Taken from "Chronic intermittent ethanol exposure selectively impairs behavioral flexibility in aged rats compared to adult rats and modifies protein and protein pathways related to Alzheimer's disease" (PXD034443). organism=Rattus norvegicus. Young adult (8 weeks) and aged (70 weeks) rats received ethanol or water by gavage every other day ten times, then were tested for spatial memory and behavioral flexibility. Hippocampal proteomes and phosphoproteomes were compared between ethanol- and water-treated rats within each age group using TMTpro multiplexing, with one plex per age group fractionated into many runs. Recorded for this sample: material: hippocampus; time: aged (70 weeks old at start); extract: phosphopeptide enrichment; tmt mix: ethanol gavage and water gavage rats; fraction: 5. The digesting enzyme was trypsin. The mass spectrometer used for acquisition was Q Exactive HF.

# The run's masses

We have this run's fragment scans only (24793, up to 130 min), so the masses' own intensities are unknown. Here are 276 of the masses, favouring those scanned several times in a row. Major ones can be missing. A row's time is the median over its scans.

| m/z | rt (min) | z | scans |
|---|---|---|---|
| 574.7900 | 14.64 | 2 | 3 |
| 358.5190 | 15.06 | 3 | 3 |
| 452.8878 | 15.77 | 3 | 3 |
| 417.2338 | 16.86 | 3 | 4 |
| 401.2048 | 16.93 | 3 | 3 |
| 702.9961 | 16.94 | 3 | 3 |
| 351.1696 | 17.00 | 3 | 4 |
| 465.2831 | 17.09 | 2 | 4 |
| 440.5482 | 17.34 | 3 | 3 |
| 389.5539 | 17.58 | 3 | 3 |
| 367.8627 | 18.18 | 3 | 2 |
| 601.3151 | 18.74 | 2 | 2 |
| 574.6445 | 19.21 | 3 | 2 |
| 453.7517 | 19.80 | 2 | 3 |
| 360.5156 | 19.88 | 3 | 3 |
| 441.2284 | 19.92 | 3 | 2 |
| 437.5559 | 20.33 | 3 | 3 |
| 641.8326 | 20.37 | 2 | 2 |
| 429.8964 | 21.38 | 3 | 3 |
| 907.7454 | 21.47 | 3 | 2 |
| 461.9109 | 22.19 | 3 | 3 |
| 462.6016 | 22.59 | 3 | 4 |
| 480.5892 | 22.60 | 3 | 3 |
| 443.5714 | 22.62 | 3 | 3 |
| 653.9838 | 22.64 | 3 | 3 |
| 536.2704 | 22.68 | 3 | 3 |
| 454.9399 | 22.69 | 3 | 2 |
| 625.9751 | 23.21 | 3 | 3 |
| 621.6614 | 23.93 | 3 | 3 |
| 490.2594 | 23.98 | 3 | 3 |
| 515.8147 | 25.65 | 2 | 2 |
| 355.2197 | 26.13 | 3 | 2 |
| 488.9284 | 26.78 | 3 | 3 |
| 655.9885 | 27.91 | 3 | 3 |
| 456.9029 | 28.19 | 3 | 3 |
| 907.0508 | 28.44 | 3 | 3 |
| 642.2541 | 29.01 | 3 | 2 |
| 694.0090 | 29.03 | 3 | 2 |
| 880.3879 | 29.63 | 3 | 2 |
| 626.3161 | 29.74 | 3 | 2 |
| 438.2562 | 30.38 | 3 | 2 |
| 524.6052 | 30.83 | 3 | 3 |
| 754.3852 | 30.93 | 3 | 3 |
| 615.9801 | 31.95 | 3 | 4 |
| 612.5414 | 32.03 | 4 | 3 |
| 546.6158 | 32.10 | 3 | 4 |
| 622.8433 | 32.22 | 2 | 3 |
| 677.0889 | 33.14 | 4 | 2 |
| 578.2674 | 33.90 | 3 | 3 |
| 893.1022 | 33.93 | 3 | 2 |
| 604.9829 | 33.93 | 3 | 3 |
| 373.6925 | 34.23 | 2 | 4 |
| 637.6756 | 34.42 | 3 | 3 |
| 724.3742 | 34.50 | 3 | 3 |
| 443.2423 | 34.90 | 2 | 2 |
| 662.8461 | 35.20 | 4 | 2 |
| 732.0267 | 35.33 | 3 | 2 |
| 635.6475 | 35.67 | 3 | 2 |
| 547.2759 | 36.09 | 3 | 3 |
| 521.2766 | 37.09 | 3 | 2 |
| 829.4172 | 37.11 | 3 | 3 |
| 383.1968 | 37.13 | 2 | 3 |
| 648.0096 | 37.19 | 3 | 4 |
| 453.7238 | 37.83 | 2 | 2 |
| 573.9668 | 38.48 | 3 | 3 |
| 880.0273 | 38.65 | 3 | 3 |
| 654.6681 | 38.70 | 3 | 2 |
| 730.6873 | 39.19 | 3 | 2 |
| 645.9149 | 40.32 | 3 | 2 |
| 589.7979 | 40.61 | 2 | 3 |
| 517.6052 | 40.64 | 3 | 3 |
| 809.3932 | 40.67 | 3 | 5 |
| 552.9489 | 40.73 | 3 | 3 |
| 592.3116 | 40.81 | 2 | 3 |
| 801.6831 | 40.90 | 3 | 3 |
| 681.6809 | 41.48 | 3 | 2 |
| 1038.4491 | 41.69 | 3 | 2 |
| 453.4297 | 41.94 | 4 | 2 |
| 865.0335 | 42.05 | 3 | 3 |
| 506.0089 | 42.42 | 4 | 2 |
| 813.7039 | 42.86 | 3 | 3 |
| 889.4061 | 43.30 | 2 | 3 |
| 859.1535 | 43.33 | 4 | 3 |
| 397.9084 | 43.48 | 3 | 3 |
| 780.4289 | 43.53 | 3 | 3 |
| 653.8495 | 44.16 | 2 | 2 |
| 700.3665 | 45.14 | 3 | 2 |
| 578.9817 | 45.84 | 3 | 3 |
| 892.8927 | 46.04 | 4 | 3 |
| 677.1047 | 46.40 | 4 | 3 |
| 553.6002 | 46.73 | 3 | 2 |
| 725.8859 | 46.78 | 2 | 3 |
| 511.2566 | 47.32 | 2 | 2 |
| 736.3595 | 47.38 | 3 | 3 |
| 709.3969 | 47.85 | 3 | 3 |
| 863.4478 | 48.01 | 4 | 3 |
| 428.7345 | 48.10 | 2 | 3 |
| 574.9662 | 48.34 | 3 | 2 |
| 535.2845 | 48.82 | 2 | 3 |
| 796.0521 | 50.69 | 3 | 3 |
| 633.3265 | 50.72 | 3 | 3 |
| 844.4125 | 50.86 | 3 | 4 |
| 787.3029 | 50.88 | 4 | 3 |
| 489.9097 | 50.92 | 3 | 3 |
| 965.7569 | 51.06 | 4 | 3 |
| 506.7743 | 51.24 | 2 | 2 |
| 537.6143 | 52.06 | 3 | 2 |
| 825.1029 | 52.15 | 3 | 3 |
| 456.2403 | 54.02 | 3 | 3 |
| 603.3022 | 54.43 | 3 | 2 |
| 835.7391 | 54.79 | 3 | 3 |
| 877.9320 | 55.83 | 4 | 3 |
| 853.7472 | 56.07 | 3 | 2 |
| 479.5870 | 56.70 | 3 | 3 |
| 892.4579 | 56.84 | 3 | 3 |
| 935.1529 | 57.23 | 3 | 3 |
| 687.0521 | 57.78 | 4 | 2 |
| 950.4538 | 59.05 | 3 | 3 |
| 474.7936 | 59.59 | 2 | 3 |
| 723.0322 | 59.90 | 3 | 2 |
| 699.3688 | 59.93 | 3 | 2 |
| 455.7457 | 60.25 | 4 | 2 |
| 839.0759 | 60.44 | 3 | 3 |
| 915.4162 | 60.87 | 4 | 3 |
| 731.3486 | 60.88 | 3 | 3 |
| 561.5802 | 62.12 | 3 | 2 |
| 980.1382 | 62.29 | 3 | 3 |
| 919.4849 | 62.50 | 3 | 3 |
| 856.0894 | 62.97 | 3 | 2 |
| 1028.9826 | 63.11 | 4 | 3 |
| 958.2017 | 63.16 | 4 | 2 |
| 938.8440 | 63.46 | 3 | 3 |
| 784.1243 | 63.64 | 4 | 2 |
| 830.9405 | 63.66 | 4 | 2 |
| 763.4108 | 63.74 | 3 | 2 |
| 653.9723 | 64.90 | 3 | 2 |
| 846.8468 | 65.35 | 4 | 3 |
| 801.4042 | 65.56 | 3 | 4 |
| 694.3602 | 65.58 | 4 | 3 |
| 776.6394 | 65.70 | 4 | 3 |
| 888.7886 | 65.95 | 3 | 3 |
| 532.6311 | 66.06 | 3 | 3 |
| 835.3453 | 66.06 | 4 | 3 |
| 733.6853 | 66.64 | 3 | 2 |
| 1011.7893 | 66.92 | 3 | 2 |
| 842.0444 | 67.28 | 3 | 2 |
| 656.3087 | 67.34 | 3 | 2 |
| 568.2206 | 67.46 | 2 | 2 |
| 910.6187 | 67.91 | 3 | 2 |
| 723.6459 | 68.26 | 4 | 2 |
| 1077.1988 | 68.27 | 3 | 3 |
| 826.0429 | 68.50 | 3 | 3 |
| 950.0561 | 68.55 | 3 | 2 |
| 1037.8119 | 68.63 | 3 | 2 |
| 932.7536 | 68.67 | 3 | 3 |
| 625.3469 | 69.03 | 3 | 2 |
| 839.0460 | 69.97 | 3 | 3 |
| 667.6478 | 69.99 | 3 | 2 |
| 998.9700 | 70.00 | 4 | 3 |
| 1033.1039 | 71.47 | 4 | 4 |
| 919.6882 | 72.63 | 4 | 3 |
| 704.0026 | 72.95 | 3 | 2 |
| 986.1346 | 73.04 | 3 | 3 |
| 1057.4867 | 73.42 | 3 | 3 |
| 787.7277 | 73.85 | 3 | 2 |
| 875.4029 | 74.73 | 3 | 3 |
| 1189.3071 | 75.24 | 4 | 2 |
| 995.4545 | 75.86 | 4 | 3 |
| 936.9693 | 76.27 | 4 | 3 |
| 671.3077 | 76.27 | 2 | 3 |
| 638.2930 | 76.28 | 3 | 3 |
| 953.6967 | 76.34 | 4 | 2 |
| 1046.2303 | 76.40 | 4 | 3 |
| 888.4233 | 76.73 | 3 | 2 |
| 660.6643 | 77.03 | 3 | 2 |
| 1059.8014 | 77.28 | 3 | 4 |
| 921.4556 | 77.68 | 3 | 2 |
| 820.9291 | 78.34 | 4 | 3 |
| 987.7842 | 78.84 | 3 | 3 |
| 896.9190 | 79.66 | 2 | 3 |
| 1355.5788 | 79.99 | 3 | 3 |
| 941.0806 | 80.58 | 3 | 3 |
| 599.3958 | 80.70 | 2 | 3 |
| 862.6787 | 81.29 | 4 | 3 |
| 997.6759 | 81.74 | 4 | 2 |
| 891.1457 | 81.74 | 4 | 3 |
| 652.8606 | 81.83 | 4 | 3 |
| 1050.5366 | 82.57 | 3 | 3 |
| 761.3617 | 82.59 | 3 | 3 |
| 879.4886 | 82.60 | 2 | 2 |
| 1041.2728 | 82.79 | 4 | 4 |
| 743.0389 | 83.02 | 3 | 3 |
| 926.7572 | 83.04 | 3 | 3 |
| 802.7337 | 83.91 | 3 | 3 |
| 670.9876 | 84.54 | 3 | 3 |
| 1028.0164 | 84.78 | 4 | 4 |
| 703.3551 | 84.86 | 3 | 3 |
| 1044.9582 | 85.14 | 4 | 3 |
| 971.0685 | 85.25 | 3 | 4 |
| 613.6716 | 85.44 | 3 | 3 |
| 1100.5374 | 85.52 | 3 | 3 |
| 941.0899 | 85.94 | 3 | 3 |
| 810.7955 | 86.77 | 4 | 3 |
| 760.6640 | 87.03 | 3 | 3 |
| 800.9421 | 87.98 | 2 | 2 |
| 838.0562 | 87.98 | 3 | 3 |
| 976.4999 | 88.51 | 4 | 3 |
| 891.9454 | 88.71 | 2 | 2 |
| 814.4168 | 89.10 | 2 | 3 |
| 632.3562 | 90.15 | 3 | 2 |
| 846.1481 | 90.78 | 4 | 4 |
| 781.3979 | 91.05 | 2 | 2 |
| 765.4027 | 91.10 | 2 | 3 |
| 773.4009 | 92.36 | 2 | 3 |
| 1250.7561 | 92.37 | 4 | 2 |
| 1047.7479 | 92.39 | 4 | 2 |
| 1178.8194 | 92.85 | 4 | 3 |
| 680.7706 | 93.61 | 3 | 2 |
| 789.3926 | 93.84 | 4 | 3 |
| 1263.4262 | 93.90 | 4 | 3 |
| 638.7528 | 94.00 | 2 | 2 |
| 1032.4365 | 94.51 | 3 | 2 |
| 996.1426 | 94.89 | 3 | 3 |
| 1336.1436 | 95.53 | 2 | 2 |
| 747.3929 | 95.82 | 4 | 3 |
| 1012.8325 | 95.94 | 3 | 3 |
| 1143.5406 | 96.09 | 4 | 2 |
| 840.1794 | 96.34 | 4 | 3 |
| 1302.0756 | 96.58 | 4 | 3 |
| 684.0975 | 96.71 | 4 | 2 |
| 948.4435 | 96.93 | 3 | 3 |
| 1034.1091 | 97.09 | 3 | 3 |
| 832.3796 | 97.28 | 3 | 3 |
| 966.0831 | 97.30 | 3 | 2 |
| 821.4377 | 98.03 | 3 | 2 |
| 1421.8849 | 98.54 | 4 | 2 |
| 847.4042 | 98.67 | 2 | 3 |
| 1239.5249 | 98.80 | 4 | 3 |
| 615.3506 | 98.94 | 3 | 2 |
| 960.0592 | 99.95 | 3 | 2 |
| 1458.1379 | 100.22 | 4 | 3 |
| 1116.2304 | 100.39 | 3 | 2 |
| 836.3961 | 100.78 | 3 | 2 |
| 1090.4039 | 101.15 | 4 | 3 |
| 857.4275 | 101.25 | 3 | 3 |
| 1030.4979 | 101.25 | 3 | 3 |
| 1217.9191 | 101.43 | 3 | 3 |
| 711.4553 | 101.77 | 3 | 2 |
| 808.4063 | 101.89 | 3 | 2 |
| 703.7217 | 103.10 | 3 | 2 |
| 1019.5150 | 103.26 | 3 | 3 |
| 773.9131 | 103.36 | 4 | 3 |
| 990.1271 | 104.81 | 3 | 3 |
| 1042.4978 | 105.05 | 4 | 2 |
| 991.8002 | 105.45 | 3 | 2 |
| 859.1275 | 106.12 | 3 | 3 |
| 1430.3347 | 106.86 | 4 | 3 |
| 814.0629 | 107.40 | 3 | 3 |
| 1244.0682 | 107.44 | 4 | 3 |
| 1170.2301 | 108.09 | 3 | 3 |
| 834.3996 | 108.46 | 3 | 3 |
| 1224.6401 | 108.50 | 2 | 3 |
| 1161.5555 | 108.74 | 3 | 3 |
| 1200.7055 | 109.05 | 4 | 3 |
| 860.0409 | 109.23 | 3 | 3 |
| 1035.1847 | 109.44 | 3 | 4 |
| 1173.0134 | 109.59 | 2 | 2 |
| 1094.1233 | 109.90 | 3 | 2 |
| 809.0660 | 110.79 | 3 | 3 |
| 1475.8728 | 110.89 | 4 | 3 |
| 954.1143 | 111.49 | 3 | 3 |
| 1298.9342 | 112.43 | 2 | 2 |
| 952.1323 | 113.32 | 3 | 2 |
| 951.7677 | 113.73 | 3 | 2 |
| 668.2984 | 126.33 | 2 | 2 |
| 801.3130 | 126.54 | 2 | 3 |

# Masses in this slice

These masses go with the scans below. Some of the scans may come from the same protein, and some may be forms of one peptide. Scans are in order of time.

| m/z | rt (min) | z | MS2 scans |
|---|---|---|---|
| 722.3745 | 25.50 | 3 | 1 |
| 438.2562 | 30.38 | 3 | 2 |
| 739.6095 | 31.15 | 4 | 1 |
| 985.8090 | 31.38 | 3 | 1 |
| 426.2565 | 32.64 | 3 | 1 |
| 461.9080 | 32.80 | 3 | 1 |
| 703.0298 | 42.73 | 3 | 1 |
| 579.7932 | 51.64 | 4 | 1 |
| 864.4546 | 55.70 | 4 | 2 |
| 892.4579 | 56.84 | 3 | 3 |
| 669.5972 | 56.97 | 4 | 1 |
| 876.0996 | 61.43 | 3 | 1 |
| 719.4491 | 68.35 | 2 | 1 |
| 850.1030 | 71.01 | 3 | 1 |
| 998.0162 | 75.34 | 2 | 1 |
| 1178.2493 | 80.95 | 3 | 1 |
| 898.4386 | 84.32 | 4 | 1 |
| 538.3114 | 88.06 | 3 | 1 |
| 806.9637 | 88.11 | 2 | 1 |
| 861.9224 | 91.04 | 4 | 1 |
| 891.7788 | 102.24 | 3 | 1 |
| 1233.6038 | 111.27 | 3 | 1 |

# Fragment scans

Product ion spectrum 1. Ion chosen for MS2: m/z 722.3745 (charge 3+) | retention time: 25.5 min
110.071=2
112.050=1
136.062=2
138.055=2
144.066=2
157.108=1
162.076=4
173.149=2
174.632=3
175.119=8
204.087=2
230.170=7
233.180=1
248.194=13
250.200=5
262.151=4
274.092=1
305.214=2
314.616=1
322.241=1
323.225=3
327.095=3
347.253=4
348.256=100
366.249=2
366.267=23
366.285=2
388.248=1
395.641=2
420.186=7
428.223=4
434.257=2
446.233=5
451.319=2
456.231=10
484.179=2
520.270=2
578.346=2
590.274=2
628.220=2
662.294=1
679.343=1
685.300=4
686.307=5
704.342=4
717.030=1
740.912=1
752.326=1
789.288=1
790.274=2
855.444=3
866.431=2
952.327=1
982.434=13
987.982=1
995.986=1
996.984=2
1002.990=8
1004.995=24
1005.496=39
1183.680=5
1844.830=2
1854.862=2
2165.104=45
Plausible peptides:
1. [TMTpro]-ETSK[TMTpro]EPAEGGDGSHR 90%
Assignments: 110.071 is H immonium | 157.108 is y1-H2O | 175.119 is y1 | 305.214 is tag ion | 434.257 is b1 | 456.231 is y4 | 685.300 is y7 | 740.912 is b8 2+ | 855.444 is b11 2+ | 866.431 is y14 2+ | 982.434 is y10 | 1183.680 is b5 | 2165.104 is precursor

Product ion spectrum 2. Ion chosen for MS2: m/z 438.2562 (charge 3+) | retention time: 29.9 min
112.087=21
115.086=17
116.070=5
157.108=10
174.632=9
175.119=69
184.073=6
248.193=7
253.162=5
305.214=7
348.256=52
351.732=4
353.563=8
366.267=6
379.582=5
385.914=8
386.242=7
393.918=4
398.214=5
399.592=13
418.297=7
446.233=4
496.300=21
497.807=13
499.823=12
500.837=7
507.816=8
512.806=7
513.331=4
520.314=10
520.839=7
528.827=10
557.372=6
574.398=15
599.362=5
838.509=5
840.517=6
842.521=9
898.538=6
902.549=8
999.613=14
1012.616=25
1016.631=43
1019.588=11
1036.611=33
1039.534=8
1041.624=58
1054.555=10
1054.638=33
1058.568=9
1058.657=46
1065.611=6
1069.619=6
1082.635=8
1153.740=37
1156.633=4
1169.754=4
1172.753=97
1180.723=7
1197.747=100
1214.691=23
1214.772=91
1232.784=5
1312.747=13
Plausible peptides:
1. [TMTpro]-LRQS[Phospho]LRR 90%
Assignments: 112.087 is R-NH3 immonium | 157.108 is y1-H2O | 175.119 is y1 | 305.214 is tag ion | 351.732 is b3 2+ | 386.242 is b4-H3PO4 2+ | 418.297 is b1 | 513.331 is y4-H3PO4 | 520.839 is b6-H3PO4 2+ | 557.372 is b2-NH3 | 574.398 is b2 | 1312.747 is precursor

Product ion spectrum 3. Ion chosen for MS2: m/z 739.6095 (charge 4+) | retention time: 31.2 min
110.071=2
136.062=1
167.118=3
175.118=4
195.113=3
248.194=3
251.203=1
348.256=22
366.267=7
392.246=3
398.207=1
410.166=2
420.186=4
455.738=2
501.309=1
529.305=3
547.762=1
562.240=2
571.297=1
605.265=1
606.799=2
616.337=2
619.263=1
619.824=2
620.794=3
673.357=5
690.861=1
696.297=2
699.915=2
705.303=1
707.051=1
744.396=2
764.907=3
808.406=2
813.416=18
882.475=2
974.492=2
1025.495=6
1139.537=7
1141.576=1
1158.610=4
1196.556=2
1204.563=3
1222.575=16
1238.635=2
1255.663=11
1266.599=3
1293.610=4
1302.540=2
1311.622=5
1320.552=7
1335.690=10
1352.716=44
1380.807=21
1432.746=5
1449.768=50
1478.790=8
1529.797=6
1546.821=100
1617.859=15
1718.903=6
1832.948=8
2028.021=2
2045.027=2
Plausible peptides:
1. [TMTpro]-SHSGAS[Phospho]PDNTAPPPPPPRPQPSHSR 99%
Assignments: 110.071 is H immonium | 167.118 is internal-PP-CO | 175.118 is y1 | 195.113 is internal-PP | 392.246 is b1 | 455.738 is b7-H3PO4 2+ | 501.309 is a2 | 529.305 is b2 | 562.240 is b8 2+ | 571.297 is y10-NH3 2+ | 616.337 is b3 | 619.263 is b9 2+ | 619.824 is y11-NH3 2+ | 620.794 is b10-H3PO4 2+ | 673.357 is b4 | 696.297 is b11-H2O 2+ | 705.303 is b11 2+ | 744.396 is b5 | 764.907 is y14-H2O 2+ | 808.406 is y7 | 813.416 is b6-H3PO4 | 974.492 is y18 2+ | 1025.495 is b8-H3PO4 | 1139.537 is b9-H3PO4 | 1141.576 is y10-NH3 | 1158.610 is y10 | 1238.635 is y11-NH3 | 1255.663 is y11 | 1311.622 is b11-H3PO4 | 1320.552 is b10-H2O | 1335.690 is y12-NH3 | 1352.716 is y12 | 1432.746 is y13-NH3 | 1449.768 is y13 | 1529.797 is y14-NH3 | 1546.821 is y14 | 1617.859 is y15 | 1718.903 is y16 | 1832.948 is y17 | 2045.027 is y19

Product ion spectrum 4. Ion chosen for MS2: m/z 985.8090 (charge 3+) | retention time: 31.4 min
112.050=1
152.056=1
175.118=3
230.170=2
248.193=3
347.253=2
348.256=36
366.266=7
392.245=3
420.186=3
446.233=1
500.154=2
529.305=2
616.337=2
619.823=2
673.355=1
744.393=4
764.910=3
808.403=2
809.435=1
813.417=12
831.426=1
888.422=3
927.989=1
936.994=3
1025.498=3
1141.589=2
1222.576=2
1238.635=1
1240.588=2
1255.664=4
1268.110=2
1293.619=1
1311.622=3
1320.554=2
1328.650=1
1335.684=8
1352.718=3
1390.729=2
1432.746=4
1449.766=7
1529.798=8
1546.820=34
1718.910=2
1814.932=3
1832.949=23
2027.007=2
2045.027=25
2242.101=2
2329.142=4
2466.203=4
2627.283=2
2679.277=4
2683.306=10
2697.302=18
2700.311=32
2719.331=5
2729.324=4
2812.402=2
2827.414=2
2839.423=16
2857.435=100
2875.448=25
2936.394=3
Same neutral mass as scan 3, at another charge and at about the same time. Recurring here: scan 3's y7, y11, y12, y13, y14, y16, y17 and y19.
Plausible peptides:
1. [TMTpro]-SHSGAS[Phospho]PDNTAPPPPPPRPQPSHSR 98%
Assignments: 175.118 is y1 | 392.245 is b1 | 529.305 is b2 | 616.337 is b3 | 619.823 is y11-NH3 2+ | 673.355 is b4 | 744.393 is b5 | 764.910 is y14-H2O 2+ | 808.403 is y7 | 809.435 is y15 2+ | 813.417 is b6-H3PO4 | 1025.498 is b8-H3PO4 | 1141.589 is y10-NH3 | 1238.635 is y11-NH3 | 1240.588 is b10-H3PO4 | 1255.664 is y11 | 1311.622 is b11-H3PO4 | 1320.554 is b10-H2O | 1335.684 is y12-NH3 | 1352.718 is y12 | 1432.746 is y13-NH3 | 1449.766 is y13 | 1529.798 is y14-NH3 | 1546.820 is y14 | 1718.910 is y16 | 1814.932 is y17-H2O | 1832.949 is y17 | 2027.007 is y19-H2O | 2045.027 is y19 | 2242.101 is y22-H3PO4 | 2329.142 is y23-H3PO4 | 2466.203 is y24-H3PO4 | 2683.306 is b24-H3PO4

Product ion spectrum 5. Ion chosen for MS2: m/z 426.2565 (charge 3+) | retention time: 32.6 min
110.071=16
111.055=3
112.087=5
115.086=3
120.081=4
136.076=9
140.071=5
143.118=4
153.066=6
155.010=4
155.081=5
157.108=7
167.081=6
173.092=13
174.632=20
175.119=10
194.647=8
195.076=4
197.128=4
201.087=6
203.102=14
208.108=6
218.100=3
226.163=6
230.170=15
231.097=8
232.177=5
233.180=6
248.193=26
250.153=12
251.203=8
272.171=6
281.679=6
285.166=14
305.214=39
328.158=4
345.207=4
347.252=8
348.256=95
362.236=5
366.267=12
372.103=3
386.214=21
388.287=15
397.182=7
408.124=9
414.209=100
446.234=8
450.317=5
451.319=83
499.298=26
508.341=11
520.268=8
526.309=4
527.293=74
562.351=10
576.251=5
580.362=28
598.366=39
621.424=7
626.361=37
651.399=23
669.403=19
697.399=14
Plausible peptides:
1. RQEIVAEK[TMTpro] 99%
Assignments: 112.087 is R-NH3 immonium | 173.092 is internal-AE-CO | 201.087 is internal-AE | 226.163 is y1 2+ | 281.679 is y2-H2O 2+ | 285.166 is b2 | 305.214 is tag ion | 386.214 is a3 | 397.182 is b3-NH3 | 414.209 is b3 | 451.319 is y1 | 499.298 is a4 | 527.293 is b4 | 562.351 is y2-H2O | 580.362 is y2 | 598.366 is a5 | 626.361 is b5 | 651.399 is y3 | 669.403 is a6 | 697.399 is b6

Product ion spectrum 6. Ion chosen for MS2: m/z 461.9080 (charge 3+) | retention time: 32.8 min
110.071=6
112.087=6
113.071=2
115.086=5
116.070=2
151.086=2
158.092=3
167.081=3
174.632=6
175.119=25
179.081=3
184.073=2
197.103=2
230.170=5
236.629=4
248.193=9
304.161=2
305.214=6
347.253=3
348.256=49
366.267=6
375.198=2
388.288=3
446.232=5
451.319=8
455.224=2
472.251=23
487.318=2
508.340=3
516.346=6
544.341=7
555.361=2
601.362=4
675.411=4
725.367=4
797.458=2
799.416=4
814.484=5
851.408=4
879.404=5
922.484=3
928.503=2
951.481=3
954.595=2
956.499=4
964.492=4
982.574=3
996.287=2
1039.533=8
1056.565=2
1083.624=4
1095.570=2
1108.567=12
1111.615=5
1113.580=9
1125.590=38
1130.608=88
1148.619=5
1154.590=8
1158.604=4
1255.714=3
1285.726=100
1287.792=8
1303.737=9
Plausible peptides:
1. [TMTpro]-LS[Phospho]GGGRPAER 98%
Assignments: 112.087 is R-NH3 immonium | 158.092 is y1-NH3 | 175.119 is y1 | 236.629 is y4 2+ | 304.161 is y2 | 305.214 is tag ion | 375.198 is y3 | 455.224 is y4-NH3 | 472.251 is y4 | 487.318 is b2-H3PO4 | 544.341 is b3-H3PO4 | 601.362 is b4-H3PO4 | 725.367 is y7-NH3 | 799.416 is y8 | 814.484 is b6-H3PO4 | 982.574 is b8-H3PO4 | 1111.615 is b9-H3PO4

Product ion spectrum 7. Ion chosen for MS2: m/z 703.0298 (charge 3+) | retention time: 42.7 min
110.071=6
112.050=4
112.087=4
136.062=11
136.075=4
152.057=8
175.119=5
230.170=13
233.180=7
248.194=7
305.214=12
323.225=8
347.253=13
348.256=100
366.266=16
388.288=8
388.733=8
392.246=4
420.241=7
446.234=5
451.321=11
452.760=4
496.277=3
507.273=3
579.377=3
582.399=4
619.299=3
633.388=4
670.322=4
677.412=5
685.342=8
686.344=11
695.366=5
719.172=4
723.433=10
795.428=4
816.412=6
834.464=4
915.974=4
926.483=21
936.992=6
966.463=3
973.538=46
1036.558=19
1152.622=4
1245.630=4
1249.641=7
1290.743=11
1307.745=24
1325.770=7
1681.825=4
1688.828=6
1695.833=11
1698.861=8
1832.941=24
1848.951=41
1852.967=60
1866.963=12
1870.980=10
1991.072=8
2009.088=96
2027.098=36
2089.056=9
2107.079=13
Plausible peptides:
1. [TMTpro]-DSLRQS[Phospho]PSEGSQK[TMTpro] 95%
Assignments: 112.087 is R-NH3 immonium | 305.214 is tag ion | 388.733 is b4 2+ | 392.246 is a1 | 420.241 is b1 | 451.321 is y1 | 452.760 is b5 2+ | 507.273 is b2 | 579.377 is y2 | 619.299 is b8-H2O 2+ | 695.366 is y10-H3PO4 2+ | 723.433 is y4 | 795.428 is y12-H3PO4 2+ | 834.464 is y5-H2O | 973.538 is b6-H3PO4 | 1036.558 is y7 | 2107.079 is precursor

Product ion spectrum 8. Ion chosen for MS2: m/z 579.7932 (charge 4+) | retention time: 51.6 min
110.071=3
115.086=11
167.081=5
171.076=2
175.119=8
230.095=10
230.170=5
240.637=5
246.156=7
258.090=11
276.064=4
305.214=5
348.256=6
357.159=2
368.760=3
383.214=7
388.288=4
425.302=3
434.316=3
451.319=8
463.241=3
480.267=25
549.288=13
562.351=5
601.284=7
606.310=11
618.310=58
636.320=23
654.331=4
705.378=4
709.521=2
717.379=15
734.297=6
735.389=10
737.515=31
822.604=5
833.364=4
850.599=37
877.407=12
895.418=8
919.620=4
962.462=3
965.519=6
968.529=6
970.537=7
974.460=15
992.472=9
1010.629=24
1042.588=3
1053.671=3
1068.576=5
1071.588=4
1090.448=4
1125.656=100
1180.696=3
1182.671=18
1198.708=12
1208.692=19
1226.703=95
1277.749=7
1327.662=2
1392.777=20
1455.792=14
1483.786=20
Plausible peptides:
1. [TMTpro]-K[TMTpro]LC[Carbamidomethyl]DTPC[Carbamidomethyl]VSS[Phospho]PHAR 98%
Assignments: 110.071 is H immonium | 175.119 is y1 | 230.095 is internal-PC[Carbamidomethyl]-CO | 240.637 is y4 2+ | 246.156 is y2 | 258.090 is internal-PC[Carbamidomethyl] | 276.064 is internal-C[Carbamidomethyl]D | 305.214 is tag ion | 357.159 is internal-PC[Carbamidomethyl]V | 383.214 is y3 | 463.241 is y4-NH3 | 480.267 is y4 | 549.288 is y5-H3PO4 | 636.320 is y6-H3PO4 | 709.521 is a1 | 734.297 is y6 | 735.389 is y7-H3PO4 | 737.515 is b1 | 822.604 is a2 | 833.364 is y7 | 850.599 is b2 | 895.418 is y8-H3PO4 | 992.472 is y9-H3PO4 | 1010.629 is b3 | 1090.448 is y9 | 1125.656 is b4 | 1198.708 is a5 | 1208.692 is b5-H2O | 1226.703 is b5 | 1455.792 is a7 | 1483.786 is b7

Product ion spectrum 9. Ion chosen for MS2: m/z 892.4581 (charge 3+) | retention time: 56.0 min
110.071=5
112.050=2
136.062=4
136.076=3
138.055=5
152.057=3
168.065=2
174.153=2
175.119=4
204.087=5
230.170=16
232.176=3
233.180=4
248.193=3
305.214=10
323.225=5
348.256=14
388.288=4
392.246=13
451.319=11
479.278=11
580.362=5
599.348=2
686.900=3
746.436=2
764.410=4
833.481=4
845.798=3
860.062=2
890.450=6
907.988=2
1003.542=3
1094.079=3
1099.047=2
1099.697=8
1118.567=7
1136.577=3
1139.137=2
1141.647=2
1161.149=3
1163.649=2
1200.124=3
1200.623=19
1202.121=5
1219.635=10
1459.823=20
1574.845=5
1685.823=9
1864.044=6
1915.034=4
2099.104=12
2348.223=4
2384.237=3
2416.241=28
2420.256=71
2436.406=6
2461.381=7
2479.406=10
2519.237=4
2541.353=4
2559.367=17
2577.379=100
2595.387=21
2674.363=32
Plausible peptides:
1. [TMTpro]-SSPSTGS[Phospho]LDSGSESK[TMTpro]EK[TMTpro] 90%
Assignments: 305.214 is tag ion | 392.246 is b1 | 451.319 is y1 | 479.278 is b2 | 580.362 is y2 | 686.900 is y7 2+ | 764.410 is b5 | 890.450 is b7-H3PO4 | 1003.542 is b8-H3PO4 | 1099.047 is y15 2+ | 1099.697 is y4 | 1118.567 is b9-H3PO4 | 1459.823 is y8 | 1574.845 is y9 | 1915.034 is y13-H3PO4 | 2099.104 is y15-H3PO4

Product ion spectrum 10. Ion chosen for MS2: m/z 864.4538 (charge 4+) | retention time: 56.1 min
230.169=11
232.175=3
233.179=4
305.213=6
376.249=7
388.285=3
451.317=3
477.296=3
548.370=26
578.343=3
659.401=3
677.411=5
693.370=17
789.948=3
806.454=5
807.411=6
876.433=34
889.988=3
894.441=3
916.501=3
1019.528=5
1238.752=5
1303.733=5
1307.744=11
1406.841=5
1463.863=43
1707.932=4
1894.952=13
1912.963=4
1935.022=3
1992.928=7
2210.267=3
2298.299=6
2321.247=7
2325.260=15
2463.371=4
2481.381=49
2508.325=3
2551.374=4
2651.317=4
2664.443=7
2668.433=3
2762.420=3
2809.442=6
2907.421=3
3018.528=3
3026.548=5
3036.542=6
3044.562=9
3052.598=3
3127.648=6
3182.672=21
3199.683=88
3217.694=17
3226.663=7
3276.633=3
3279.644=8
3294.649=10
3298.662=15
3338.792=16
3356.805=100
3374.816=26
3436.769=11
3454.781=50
Plausible peptides: unidentified

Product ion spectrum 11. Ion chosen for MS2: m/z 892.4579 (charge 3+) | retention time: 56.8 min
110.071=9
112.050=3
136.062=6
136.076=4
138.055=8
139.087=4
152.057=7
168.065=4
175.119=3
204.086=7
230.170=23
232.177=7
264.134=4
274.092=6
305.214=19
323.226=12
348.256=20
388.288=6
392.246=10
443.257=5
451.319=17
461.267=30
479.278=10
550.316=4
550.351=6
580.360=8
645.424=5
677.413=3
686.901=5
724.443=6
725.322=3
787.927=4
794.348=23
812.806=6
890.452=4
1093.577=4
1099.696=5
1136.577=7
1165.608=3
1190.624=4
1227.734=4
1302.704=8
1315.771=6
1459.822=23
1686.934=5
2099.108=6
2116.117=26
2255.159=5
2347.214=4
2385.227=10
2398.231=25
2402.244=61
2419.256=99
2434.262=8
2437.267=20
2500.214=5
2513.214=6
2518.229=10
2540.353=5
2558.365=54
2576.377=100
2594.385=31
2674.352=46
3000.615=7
Same precursor as scan 9. A modification may sit on another residue here, which would move the fragments between the two sites. The peaks in common include that scan's b1, b2, y1, y2, y4, y7 2+ and y8.
Plausible peptides:
1. [TMTpro]-SSPS[Phospho]TGSLDSGSESK[TMTpro]EK[TMTpro] 60%
2. [TMTpro]-SS[Phospho]PSTGSLDSGSESK[TMTpro]EK[TMTpro] 15%
3. [TMTpro]-SSPST[Phospho]GSLDSGSESK[TMTpro]EK[TMTpro] 15%
4. [TMTpro]-SSPSTGS[Phospho]LDSGSESK[TMTpro]EK[TMTpro] 10%
Assignments for the first candidate: 305.214 is tag ion | 392.246 is b1 | 451.319 is y1 | 461.267 is b2-H2O | 479.278 is b2 | 550.351 is y4 2+ | 580.360 is y2 | 686.901 is y7 2+ | 725.322 is b4-H2O | 787.927 is y9 2+ | 890.452 is b7-H3PO4 | 1093.577 is y16-H3PO4 2+ | 1099.696 is y4 | 1315.771 is y6 | 1459.822 is y8 | 2099.108 is y15-H3PO4

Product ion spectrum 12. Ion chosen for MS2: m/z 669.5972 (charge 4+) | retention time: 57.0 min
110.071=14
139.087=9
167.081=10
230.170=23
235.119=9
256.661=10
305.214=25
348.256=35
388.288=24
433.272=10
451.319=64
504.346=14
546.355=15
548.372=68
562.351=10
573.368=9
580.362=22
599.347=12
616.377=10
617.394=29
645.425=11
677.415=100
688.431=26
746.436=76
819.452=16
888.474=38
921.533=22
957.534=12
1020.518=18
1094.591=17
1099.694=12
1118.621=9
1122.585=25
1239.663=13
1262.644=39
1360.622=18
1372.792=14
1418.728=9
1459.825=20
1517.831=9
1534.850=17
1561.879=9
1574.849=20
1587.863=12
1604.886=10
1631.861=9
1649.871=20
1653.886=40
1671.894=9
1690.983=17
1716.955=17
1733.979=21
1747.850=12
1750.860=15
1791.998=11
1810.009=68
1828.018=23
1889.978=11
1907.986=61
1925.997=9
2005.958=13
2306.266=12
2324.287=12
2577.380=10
The same neutral mass as scan 9, at another charge. A modification may sit on another residue here, which would move the fragments between the two sites. Shared peaks include that scan's y1, y2, y4, y8 and y9.
Plausible peptides:
1. [TMTpro]-SS[Phospho]PSTGSLDSGSESK[TMTpro]EK[TMTpro] 60%
2. [TMTpro]-S[Phospho]SPSTGSLDSGSESK[TMTpro]EK[TMTpro] 10%
3. [TMTpro]-SSPS[Phospho]TGSLDSGSESK[TMTpro]EK[TMTpro] 10%
4. [TMTpro]-SSPST[Phospho]GSLDSGSESK[TMTpro]EK[TMTpro] 5%
Assignments for the first candidate: 305.214 is tag ion | 451.319 is y1 | 562.351 is y2-H2O | 580.362 is y2 | 1099.694 is y4 | 1372.792 is y7 | 1459.825 is y8 | 1574.849 is y9

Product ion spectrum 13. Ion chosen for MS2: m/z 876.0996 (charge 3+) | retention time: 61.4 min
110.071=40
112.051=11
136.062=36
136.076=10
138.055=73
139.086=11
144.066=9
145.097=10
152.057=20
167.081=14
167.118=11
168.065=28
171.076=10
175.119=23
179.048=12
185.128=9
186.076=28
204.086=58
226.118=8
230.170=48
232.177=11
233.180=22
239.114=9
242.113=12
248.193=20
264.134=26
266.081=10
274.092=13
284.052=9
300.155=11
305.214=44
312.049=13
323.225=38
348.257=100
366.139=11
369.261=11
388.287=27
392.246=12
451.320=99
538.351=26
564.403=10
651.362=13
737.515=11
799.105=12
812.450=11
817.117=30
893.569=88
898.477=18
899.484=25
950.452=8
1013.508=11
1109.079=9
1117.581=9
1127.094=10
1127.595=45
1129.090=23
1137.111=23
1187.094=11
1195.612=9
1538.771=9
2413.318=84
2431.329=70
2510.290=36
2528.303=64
Plausible peptides:
1. [TMTpro]-K[TMTpro]SS[Phospho]PSTGS[Phospho]LDSGSESK[TMTpro] 35%
2. [TMTpro]-K[TMTpro]SS[Phospho]PS[Phospho]TGSLDSGSESK[TMTpro] 25%
3. [TMTpro]-K[TMTpro]SS[Phospho]PST[Phospho]GSLDSGSESK[TMTpro] 10%
4. [TMTpro]-K[TMTpro]SSPS[Phospho]TGS[Phospho]LDSGSESK[TMTpro] 5%
Assignments for the first candidate: 305.214 is tag ion | 369.261 is b1 2+ | 451.320 is y1 | 538.351 is y2 | 737.515 is b1 | 893.569 is b3-H3PO4 | 898.477 is y6 | 1013.508 is y7 | 1195.612 is y9-H3PO4

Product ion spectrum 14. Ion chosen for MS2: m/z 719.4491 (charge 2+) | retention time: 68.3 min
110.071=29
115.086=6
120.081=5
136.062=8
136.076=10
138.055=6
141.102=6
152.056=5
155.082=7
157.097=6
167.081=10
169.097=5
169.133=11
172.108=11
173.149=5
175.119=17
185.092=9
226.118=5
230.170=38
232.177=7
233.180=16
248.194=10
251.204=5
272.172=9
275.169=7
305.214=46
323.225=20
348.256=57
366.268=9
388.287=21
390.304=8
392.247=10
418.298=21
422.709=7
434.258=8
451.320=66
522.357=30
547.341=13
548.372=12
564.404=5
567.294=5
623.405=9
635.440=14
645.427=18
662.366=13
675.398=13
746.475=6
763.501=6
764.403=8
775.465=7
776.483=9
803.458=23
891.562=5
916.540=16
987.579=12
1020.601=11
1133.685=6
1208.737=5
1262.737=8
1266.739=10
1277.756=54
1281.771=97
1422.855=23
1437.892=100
Plausible peptides:
1. [TMTpro]-LEQQLAK[TMTpro] 99%
Assignments: 305.214 is tag ion | 390.304 is a1 | 418.298 is b1 | 451.320 is y1 | 522.357 is y2 | 547.341 is b2 | 635.440 is y3 | 675.398 is b3 | 746.475 is y4-NH3 | 763.501 is y4 | 775.465 is a4 | 803.458 is b4 | 891.562 is y5 | 916.540 is b5 | 987.579 is b6 | 1020.601 is y6 | 1437.892 is precursor

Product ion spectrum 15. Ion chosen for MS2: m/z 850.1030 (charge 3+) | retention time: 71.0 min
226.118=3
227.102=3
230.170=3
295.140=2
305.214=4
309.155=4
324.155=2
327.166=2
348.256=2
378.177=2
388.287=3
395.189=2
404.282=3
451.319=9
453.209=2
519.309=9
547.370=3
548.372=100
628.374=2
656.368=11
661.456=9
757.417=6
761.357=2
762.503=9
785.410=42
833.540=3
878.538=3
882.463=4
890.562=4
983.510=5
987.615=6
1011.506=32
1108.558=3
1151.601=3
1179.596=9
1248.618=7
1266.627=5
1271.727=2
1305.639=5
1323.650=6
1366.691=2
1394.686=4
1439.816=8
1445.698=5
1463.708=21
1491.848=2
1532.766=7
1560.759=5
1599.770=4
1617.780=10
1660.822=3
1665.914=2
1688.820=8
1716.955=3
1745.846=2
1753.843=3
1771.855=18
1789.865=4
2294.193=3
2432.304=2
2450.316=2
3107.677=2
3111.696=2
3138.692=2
Plausible peptides: unidentified

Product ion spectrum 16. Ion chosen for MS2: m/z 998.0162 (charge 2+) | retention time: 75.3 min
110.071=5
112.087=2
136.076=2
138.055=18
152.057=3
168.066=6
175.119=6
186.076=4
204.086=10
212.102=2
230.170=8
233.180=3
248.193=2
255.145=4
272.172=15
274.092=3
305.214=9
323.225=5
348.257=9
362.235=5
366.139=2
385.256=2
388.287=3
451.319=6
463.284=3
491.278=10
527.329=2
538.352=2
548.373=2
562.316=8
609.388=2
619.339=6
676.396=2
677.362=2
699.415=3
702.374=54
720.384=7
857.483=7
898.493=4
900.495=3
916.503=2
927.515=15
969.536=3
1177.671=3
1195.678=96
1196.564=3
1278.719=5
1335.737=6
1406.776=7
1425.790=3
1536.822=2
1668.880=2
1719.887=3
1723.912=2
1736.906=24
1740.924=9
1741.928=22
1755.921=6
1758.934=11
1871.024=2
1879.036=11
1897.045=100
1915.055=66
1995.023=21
Plausible peptides:
1. [TMTpro]-GEAGT[Phospho]PVAAGTTAAAIPR 99%
Assignments: 112.087 is R-NH3 immonium | 175.119 is y1 | 255.145 is y2-NH3 | 272.172 is y2 | 305.214 is tag ion | 362.235 is b1 | 385.256 is y3 | 463.284 is a2 | 491.278 is b2 | 527.329 is y5 | 562.316 is b3 | 619.339 is b4 | 699.415 is y7 | 702.374 is b5-H3PO4 | 857.483 is y9 | 898.493 is b7-H3PO4 | 969.536 is b8-H3PO4 | 1177.671 is y13-H2O | 1195.678 is y13 | 1278.719 is y14-H3PO4 | 1335.737 is y15-H3PO4 | 1406.776 is y16-H3PO4 | 1995.023 is precursor

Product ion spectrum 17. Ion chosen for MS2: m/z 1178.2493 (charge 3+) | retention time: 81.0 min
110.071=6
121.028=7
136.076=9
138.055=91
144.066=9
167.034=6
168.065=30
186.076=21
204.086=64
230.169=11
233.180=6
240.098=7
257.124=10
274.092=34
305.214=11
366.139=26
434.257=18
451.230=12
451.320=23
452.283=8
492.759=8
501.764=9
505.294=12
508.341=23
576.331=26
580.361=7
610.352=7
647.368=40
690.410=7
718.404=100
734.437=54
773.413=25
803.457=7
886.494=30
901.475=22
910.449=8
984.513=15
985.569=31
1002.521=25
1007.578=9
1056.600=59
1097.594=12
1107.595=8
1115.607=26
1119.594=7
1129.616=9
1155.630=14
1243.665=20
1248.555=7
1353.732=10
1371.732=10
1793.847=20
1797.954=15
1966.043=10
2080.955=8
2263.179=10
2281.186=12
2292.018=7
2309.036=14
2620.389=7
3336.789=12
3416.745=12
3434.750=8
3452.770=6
Plausible peptides:
1. [TMTpro]-EAAAAPAVAPGPAQPGHVS[Phospho]PTPATTS[Phospho]PGEK[TMTpro] 75%
Assignments: 110.071 is H immonium | 305.214 is tag ion | 434.257 is b1 | 451.230 is internal-PGPAQ | 451.320 is y1 | 505.294 is b2 | 576.331 is b3 | 580.361 is y2 | 647.368 is b4 | 690.410 is a5 | 718.404 is b5 | 734.437 is y4 | 803.457 is y5-H3PO4 | 886.494 is b7 | 985.569 is b8 | 1056.600 is b9 | 1371.732 is y11-H3PO4 | 1797.954 is b17 | 1966.043 is b19-H3PO4

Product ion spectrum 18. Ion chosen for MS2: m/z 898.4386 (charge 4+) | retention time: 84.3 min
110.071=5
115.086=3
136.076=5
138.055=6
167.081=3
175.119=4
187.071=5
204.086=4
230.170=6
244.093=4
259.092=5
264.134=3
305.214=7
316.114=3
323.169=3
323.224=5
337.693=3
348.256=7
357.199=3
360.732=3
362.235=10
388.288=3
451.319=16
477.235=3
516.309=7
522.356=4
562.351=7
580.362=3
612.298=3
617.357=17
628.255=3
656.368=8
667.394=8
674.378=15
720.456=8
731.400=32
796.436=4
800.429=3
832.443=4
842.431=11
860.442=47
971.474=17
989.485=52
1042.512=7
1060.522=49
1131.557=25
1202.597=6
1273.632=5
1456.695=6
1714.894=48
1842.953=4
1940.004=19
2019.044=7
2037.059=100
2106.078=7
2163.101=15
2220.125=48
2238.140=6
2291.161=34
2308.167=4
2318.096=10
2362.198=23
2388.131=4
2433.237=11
Plausible peptides:
1. [TMTpro]-GPGTGGEEAAAAGGS[Phospho]PPQPPRLEYYESEK[TMTpro] 99%
Assignments: 136.076 is Y immonium | 187.071 is internal-GE | 244.093 is internal-GGE | 259.092 is internal-EE | 305.214 is tag ion | 316.114 is internal-GEE | 323.169 is internal-PPQ | 362.235 is b1 | 451.319 is y1 | 516.309 is b3 | 562.351 is y2-H2O | 580.362 is y2 | 617.357 is b4 | 656.368 is b5-H2O | 667.394 is y3 | 674.378 is b5 | 731.400 is b6 | 796.436 is y4 | 832.443 is a7 | 842.431 is b7-H2O | 860.442 is b7 | 971.474 is b8-H2O | 989.485 is b8 | 1042.512 is b9-H2O | 1060.522 is b9 | 1131.557 is b10 | 1202.597 is b11 | 1273.632 is b12 | 1456.695 is b15-H3PO4 | 1714.894 is y11 | 1842.953 is y12 | 1940.004 is y13 | 2019.044 is y14-H2O | 2037.059 is y14 | 2106.078 is y15-H3PO4 | 2163.101 is y16-H3PO4 | 2220.125 is y17-H3PO4 | 2291.161 is y18-H3PO4 | 2318.096 is y17 | 2362.198 is y19-H3PO4 | 2433.237 is y20-H3PO4

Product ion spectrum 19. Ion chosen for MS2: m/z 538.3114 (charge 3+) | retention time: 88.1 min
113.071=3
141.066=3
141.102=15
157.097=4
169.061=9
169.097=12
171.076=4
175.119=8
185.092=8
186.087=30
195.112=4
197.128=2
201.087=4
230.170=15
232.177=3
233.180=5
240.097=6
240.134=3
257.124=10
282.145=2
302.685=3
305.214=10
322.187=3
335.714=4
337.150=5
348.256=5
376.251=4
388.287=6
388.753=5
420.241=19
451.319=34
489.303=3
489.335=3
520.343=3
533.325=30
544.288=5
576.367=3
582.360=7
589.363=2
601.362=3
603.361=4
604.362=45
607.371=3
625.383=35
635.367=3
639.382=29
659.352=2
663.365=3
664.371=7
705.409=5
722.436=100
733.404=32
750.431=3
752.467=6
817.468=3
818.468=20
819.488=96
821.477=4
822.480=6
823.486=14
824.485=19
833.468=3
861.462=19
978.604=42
Plausible peptides:
1. [TMTpro]-DIAEQLGMK[TMTpro] 99%
Assignments: 305.214 is tag ion | 420.241 is b1 | 451.319 is y1 | 533.325 is b2 | 576.367 is a3 | 582.360 is y2 | 604.362 is b3 | 639.382 is y3 | 705.409 is a4 | 733.404 is b4 | 752.467 is y4 | 833.468 is a5 | 861.462 is b5

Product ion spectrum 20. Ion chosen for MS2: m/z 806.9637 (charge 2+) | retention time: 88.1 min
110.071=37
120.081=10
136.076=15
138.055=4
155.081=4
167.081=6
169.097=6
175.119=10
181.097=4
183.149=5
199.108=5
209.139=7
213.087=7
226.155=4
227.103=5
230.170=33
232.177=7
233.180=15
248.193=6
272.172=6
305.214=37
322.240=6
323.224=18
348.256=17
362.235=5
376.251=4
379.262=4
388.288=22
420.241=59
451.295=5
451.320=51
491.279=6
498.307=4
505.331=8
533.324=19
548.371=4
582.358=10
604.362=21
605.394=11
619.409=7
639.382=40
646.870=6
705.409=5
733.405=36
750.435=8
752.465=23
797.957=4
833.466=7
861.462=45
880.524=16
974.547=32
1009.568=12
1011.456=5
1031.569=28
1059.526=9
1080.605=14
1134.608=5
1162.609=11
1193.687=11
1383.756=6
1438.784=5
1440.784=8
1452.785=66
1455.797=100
Same neutral mass as scan 19, at another charge and at about the same time. The peaks in common include that scan's b2, b3, b4, b5, y1, y2, y3 and y4.
Plausible peptides:
1. [TMTpro]-DIAEQLGMK[TMTpro] 99%
Assignments: 305.214 is tag ion | 420.241 is b1 | 451.320 is y1 | 505.331 is a2 | 533.324 is b2 | 582.358 is y2 | 604.362 is b3 | 639.382 is y3 | 705.409 is a4 | 733.405 is b4 | 752.465 is y4 | 797.957 is precursor-H2O 2+ | 833.466 is a5 | 861.462 is b5 | 880.524 is y5 | 974.547 is b6 | 1009.568 is y6 | 1031.569 is b7 | 1080.605 is y7 | 1134.608 is a8 | 1162.609 is b8 | 1193.687 is y8

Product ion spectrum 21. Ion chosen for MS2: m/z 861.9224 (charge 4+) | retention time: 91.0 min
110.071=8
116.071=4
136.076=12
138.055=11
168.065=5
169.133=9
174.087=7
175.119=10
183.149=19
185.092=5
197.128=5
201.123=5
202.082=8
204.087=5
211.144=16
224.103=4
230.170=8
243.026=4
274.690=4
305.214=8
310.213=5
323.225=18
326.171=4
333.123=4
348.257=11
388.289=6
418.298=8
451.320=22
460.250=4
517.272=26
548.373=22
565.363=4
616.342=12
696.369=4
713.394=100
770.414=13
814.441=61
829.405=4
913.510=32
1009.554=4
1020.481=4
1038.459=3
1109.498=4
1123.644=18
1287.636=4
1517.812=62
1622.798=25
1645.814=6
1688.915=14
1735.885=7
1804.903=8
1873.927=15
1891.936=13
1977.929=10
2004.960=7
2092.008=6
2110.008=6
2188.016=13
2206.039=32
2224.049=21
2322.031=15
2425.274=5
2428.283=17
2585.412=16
Plausible peptides:
1. [TMTpro]-NSMSS[Phospho]LPTHSTTSSYQLDPLVTPVGPTSR 20%
2. [TMTpro]-NSMS[Phospho]SLPTHSTTSSYQLDPLVTPVGPTSR 20%
3. [TMTpro]-NS[Phospho]MSSLPTHSTTSSYQLDPLVTPVGPTSR 10%
4. [TMTpro]-NSMSSLPTHS[Phospho]TTSSYQLDPLVTPVGPTSR 10%
Assignments for the first candidate: 110.071 is H immonium | 136.076 is Y immonium | 175.119 is y1 | 305.214 is tag ion | 310.213 is internal-PLV | 326.171 is internal-LDP | 460.250 is y4 | 517.272 is y5 | 616.342 is y6 | 696.369 is y7-NH3 | 713.394 is y7 | 814.441 is y8 | 913.510 is y9 | 1038.459 is b16-H2O 2+ | 1123.644 is y11 | 2224.049 is b18-H3PO4 | 2322.031 is b18

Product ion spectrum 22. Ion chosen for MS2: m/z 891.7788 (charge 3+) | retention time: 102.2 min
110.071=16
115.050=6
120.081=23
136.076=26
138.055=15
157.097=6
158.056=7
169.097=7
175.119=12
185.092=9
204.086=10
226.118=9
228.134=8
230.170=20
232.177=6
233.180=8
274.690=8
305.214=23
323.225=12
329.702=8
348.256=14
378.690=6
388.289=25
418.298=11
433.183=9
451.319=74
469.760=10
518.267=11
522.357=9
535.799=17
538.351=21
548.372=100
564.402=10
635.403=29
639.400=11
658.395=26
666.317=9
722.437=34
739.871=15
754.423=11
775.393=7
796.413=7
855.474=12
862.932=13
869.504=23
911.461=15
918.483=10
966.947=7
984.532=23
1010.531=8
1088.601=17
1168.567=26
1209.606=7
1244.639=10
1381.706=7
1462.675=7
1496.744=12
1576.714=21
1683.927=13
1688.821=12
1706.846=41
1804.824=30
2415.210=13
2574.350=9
Plausible peptides:
1. [TMTpro]-QRS[Phospho]PLSDYMNLDFSSPK[TMTpro] 99%
Assignments: 120.081 is F immonium | 136.076 is Y immonium | 157.097 is internal-SP-CO | 185.092 is internal-SP | 228.134 is internal-NL | 274.690 is y2 2+ | 305.214 is tag ion | 329.702 is b3-H3PO4 2+ | 378.690 is b3 2+ | 451.319 is y1 | 518.267 is b6-H2O 2+ | 535.799 is b7-H3PO4 2+ | 548.372 is y2 | 635.403 is y3 | 658.395 is b3-H3PO4 | 666.317 is b8 2+ | 722.437 is y4 | 739.871 is b10-H3PO4 2+ | 796.413 is b11-H3PO4 2+ | 869.504 is y5 | 984.532 is y6 | 1168.567 is b7 | 1462.675 is b9 | 1576.714 is b10 | 1706.846 is b12-H3PO4 | 1804.824 is b12

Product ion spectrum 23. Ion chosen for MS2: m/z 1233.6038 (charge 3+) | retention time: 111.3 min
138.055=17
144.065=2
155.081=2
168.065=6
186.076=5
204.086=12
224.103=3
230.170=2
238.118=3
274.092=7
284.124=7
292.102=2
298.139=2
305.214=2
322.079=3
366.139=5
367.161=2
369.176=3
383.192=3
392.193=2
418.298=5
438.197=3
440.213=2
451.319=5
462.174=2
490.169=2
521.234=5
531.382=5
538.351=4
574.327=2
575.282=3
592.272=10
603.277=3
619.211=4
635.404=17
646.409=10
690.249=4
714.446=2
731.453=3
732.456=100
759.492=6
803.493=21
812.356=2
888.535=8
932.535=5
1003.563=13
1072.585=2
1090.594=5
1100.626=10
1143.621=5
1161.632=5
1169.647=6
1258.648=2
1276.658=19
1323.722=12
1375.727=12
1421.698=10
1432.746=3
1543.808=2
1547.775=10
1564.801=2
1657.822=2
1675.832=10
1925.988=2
Plausible peptides:
1. [TMTpro]-LIDLEDSADVGDQPGEVGYPGS[Phospho]PAEAPPSK[TMTpro] 99%
Assignments: 155.081 is internal-PG | 284.124 is internal-PGE | 298.139 is internal-PAE | 305.214 is tag ion | 322.079 is internal-PGS[Phospho] | 369.176 is internal-PAEA | 383.192 is internal-PGEV | 418.298 is b1 | 440.213 is internal-PGEVG | 451.319 is y1 | 490.169 is internal-PGS[Phospho]PA | 531.382 is b2 | 538.351 is y2 | 603.277 is internal-PGEVGY | 619.211 is internal-PGS[Phospho]PAE | 635.404 is y3 | 646.409 is b3 | 714.446 is y4-H2O | 732.456 is y4 | 759.492 is b4 | 803.493 is y5 | 888.535 is b5 | 932.535 is y6 | 1003.563 is b6 | 1072.585 is b7-H2O | 1090.594 is b7 | 1100.626 is y8 | 1143.621 is b8-H2O | 1161.632 is b8 | 1169.647 is y9-H3PO4 | 1258.648 is b9-H2O | 1276.658 is b9 | 1323.722 is y11-H3PO4 | 1375.727 is b10 | 1421.698 is y11 | 1432.746 is b11 | 1543.808 is y13-H3PO4 | 1547.775 is b12 | 1657.822 is b13-H2O | 1675.832 is b13 | 1925.988 is y17-H3PO4

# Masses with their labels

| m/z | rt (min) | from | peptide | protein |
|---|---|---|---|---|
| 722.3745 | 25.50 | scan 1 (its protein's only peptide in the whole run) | [TMTpro]-ETSK[TMTpro]EPAEGGDGSHR | Vat1l (rests on one peptide) |
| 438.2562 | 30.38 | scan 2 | [TMTpro]-LRQS[Phospho]LRR | Numbl (or a close relative) |
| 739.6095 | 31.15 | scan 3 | [TMTpro]-SHSGAS[Phospho]PDNTAPPPPPPRPQPSHSR | Reps1 |
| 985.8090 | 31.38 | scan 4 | [TMTpro]-SHSGAS[Phospho]PDNTAPPPPPPRPQPSHSR | Reps1 |
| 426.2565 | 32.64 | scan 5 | RQEIVAEK[TMTpro] | Coro1c |
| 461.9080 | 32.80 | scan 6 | [TMTpro]-LS[Phospho]GGGRPAER | Numbl |
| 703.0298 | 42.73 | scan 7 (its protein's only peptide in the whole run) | [TMTpro]-DSLRQS[Phospho]PSEGSQK[TMTpro] | Aven (rests on one peptide) |
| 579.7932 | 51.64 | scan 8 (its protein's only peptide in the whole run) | [TMTpro]-K[TMTpro]LC[Carbamidomethyl]DTPC[Carbamidomethyl]VSS[Phospho]PHAR | Cspg5 (rests on one peptide) |
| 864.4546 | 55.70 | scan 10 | no label | - |
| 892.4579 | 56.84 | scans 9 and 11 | [TMTpro]-SSPSTGS[Phospho]LDSGSESK[TMTpro]EK[TMTpro] | Acap2 |
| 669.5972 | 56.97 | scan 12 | [TMTpro]-SS[Phospho]PSTGSLDSGSESK[TMTpro]EK[TMTpro] (site uncertain) | Acap2 |
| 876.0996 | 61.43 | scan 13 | [TMTpro]-K[TMTpro]SS[Phospho]PSTGS[Phospho]LDSGSESK[TMTpro] (only a guess) | Acap2, if the peptide is right |
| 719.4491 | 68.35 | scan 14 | [TMTpro]-LEQQLAK[TMTpro] | Coro1c |
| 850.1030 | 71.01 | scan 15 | no label | - |
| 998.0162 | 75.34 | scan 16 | [TMTpro]-GEAGT[Phospho]PVAAGTTAAAIPR | Numbl |
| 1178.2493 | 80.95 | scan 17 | [TMTpro]-EAAAAPAVAPGPAQPGHVS[Phospho]PTPATTS[Phospho]PGEK[TMTpro] (uncertain) | Numbl, if the peptide is right |
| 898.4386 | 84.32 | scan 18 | [TMTpro]-GPGTGGEEAAAAGGS[Phospho]PPQPPRLEYYESEK[TMTpro] | Irs2 |
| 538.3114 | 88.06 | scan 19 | [TMTpro]-DIAEQLGMK[TMTpro] | Ndufa10 |
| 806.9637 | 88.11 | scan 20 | [TMTpro]-DIAEQLGMK[TMTpro] | Ndufa10 |
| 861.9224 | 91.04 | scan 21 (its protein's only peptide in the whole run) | [TMTpro]-NSMSS[Phospho]LPTHSTTSSYQLDPLVTPVGPTSR (only a guess) | Lzts1, if the peptide is right (rests on one peptide) |
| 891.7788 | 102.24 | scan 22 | [TMTpro]-QRS[Phospho]PLSDYMNLDFSSPK[TMTpro] | Irs2 |
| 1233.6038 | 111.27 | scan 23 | [TMTpro]-LIDLEDSADVGDQPGEVGYPGS[Phospho]PAEAPPSK[TMTpro] | Reps1 |

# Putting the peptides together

- Scans 2, 6 and 16: 3 peptides of Numb-like protein (Numbl, A1L1I3). These scans cover residues 45-51, 227-236 and 275-292 of its 614 residues. 1 of the peptides could also come from a close relative. Scan 17 may belong here too.
- Scans 3, 4 and 23: 2 peptides of RALBP1 associated Eps domain containing 1 (Reps1, A0ABK0LDV5). These scans cover residues 371-400 and 535-559 of its 796 residues.
- Scans 5 and 14: 2 peptides of Coronin (Coro1c, A6J220). These scans cover residues 205-212 and 465-471 of its 474 residues.
- Scans 18 and 22: 2 peptides of Insulin receptor substrate 2 (Irs2, F1MAL5). These scans cover residues 53-81 and 966-982 of its 1327 residues.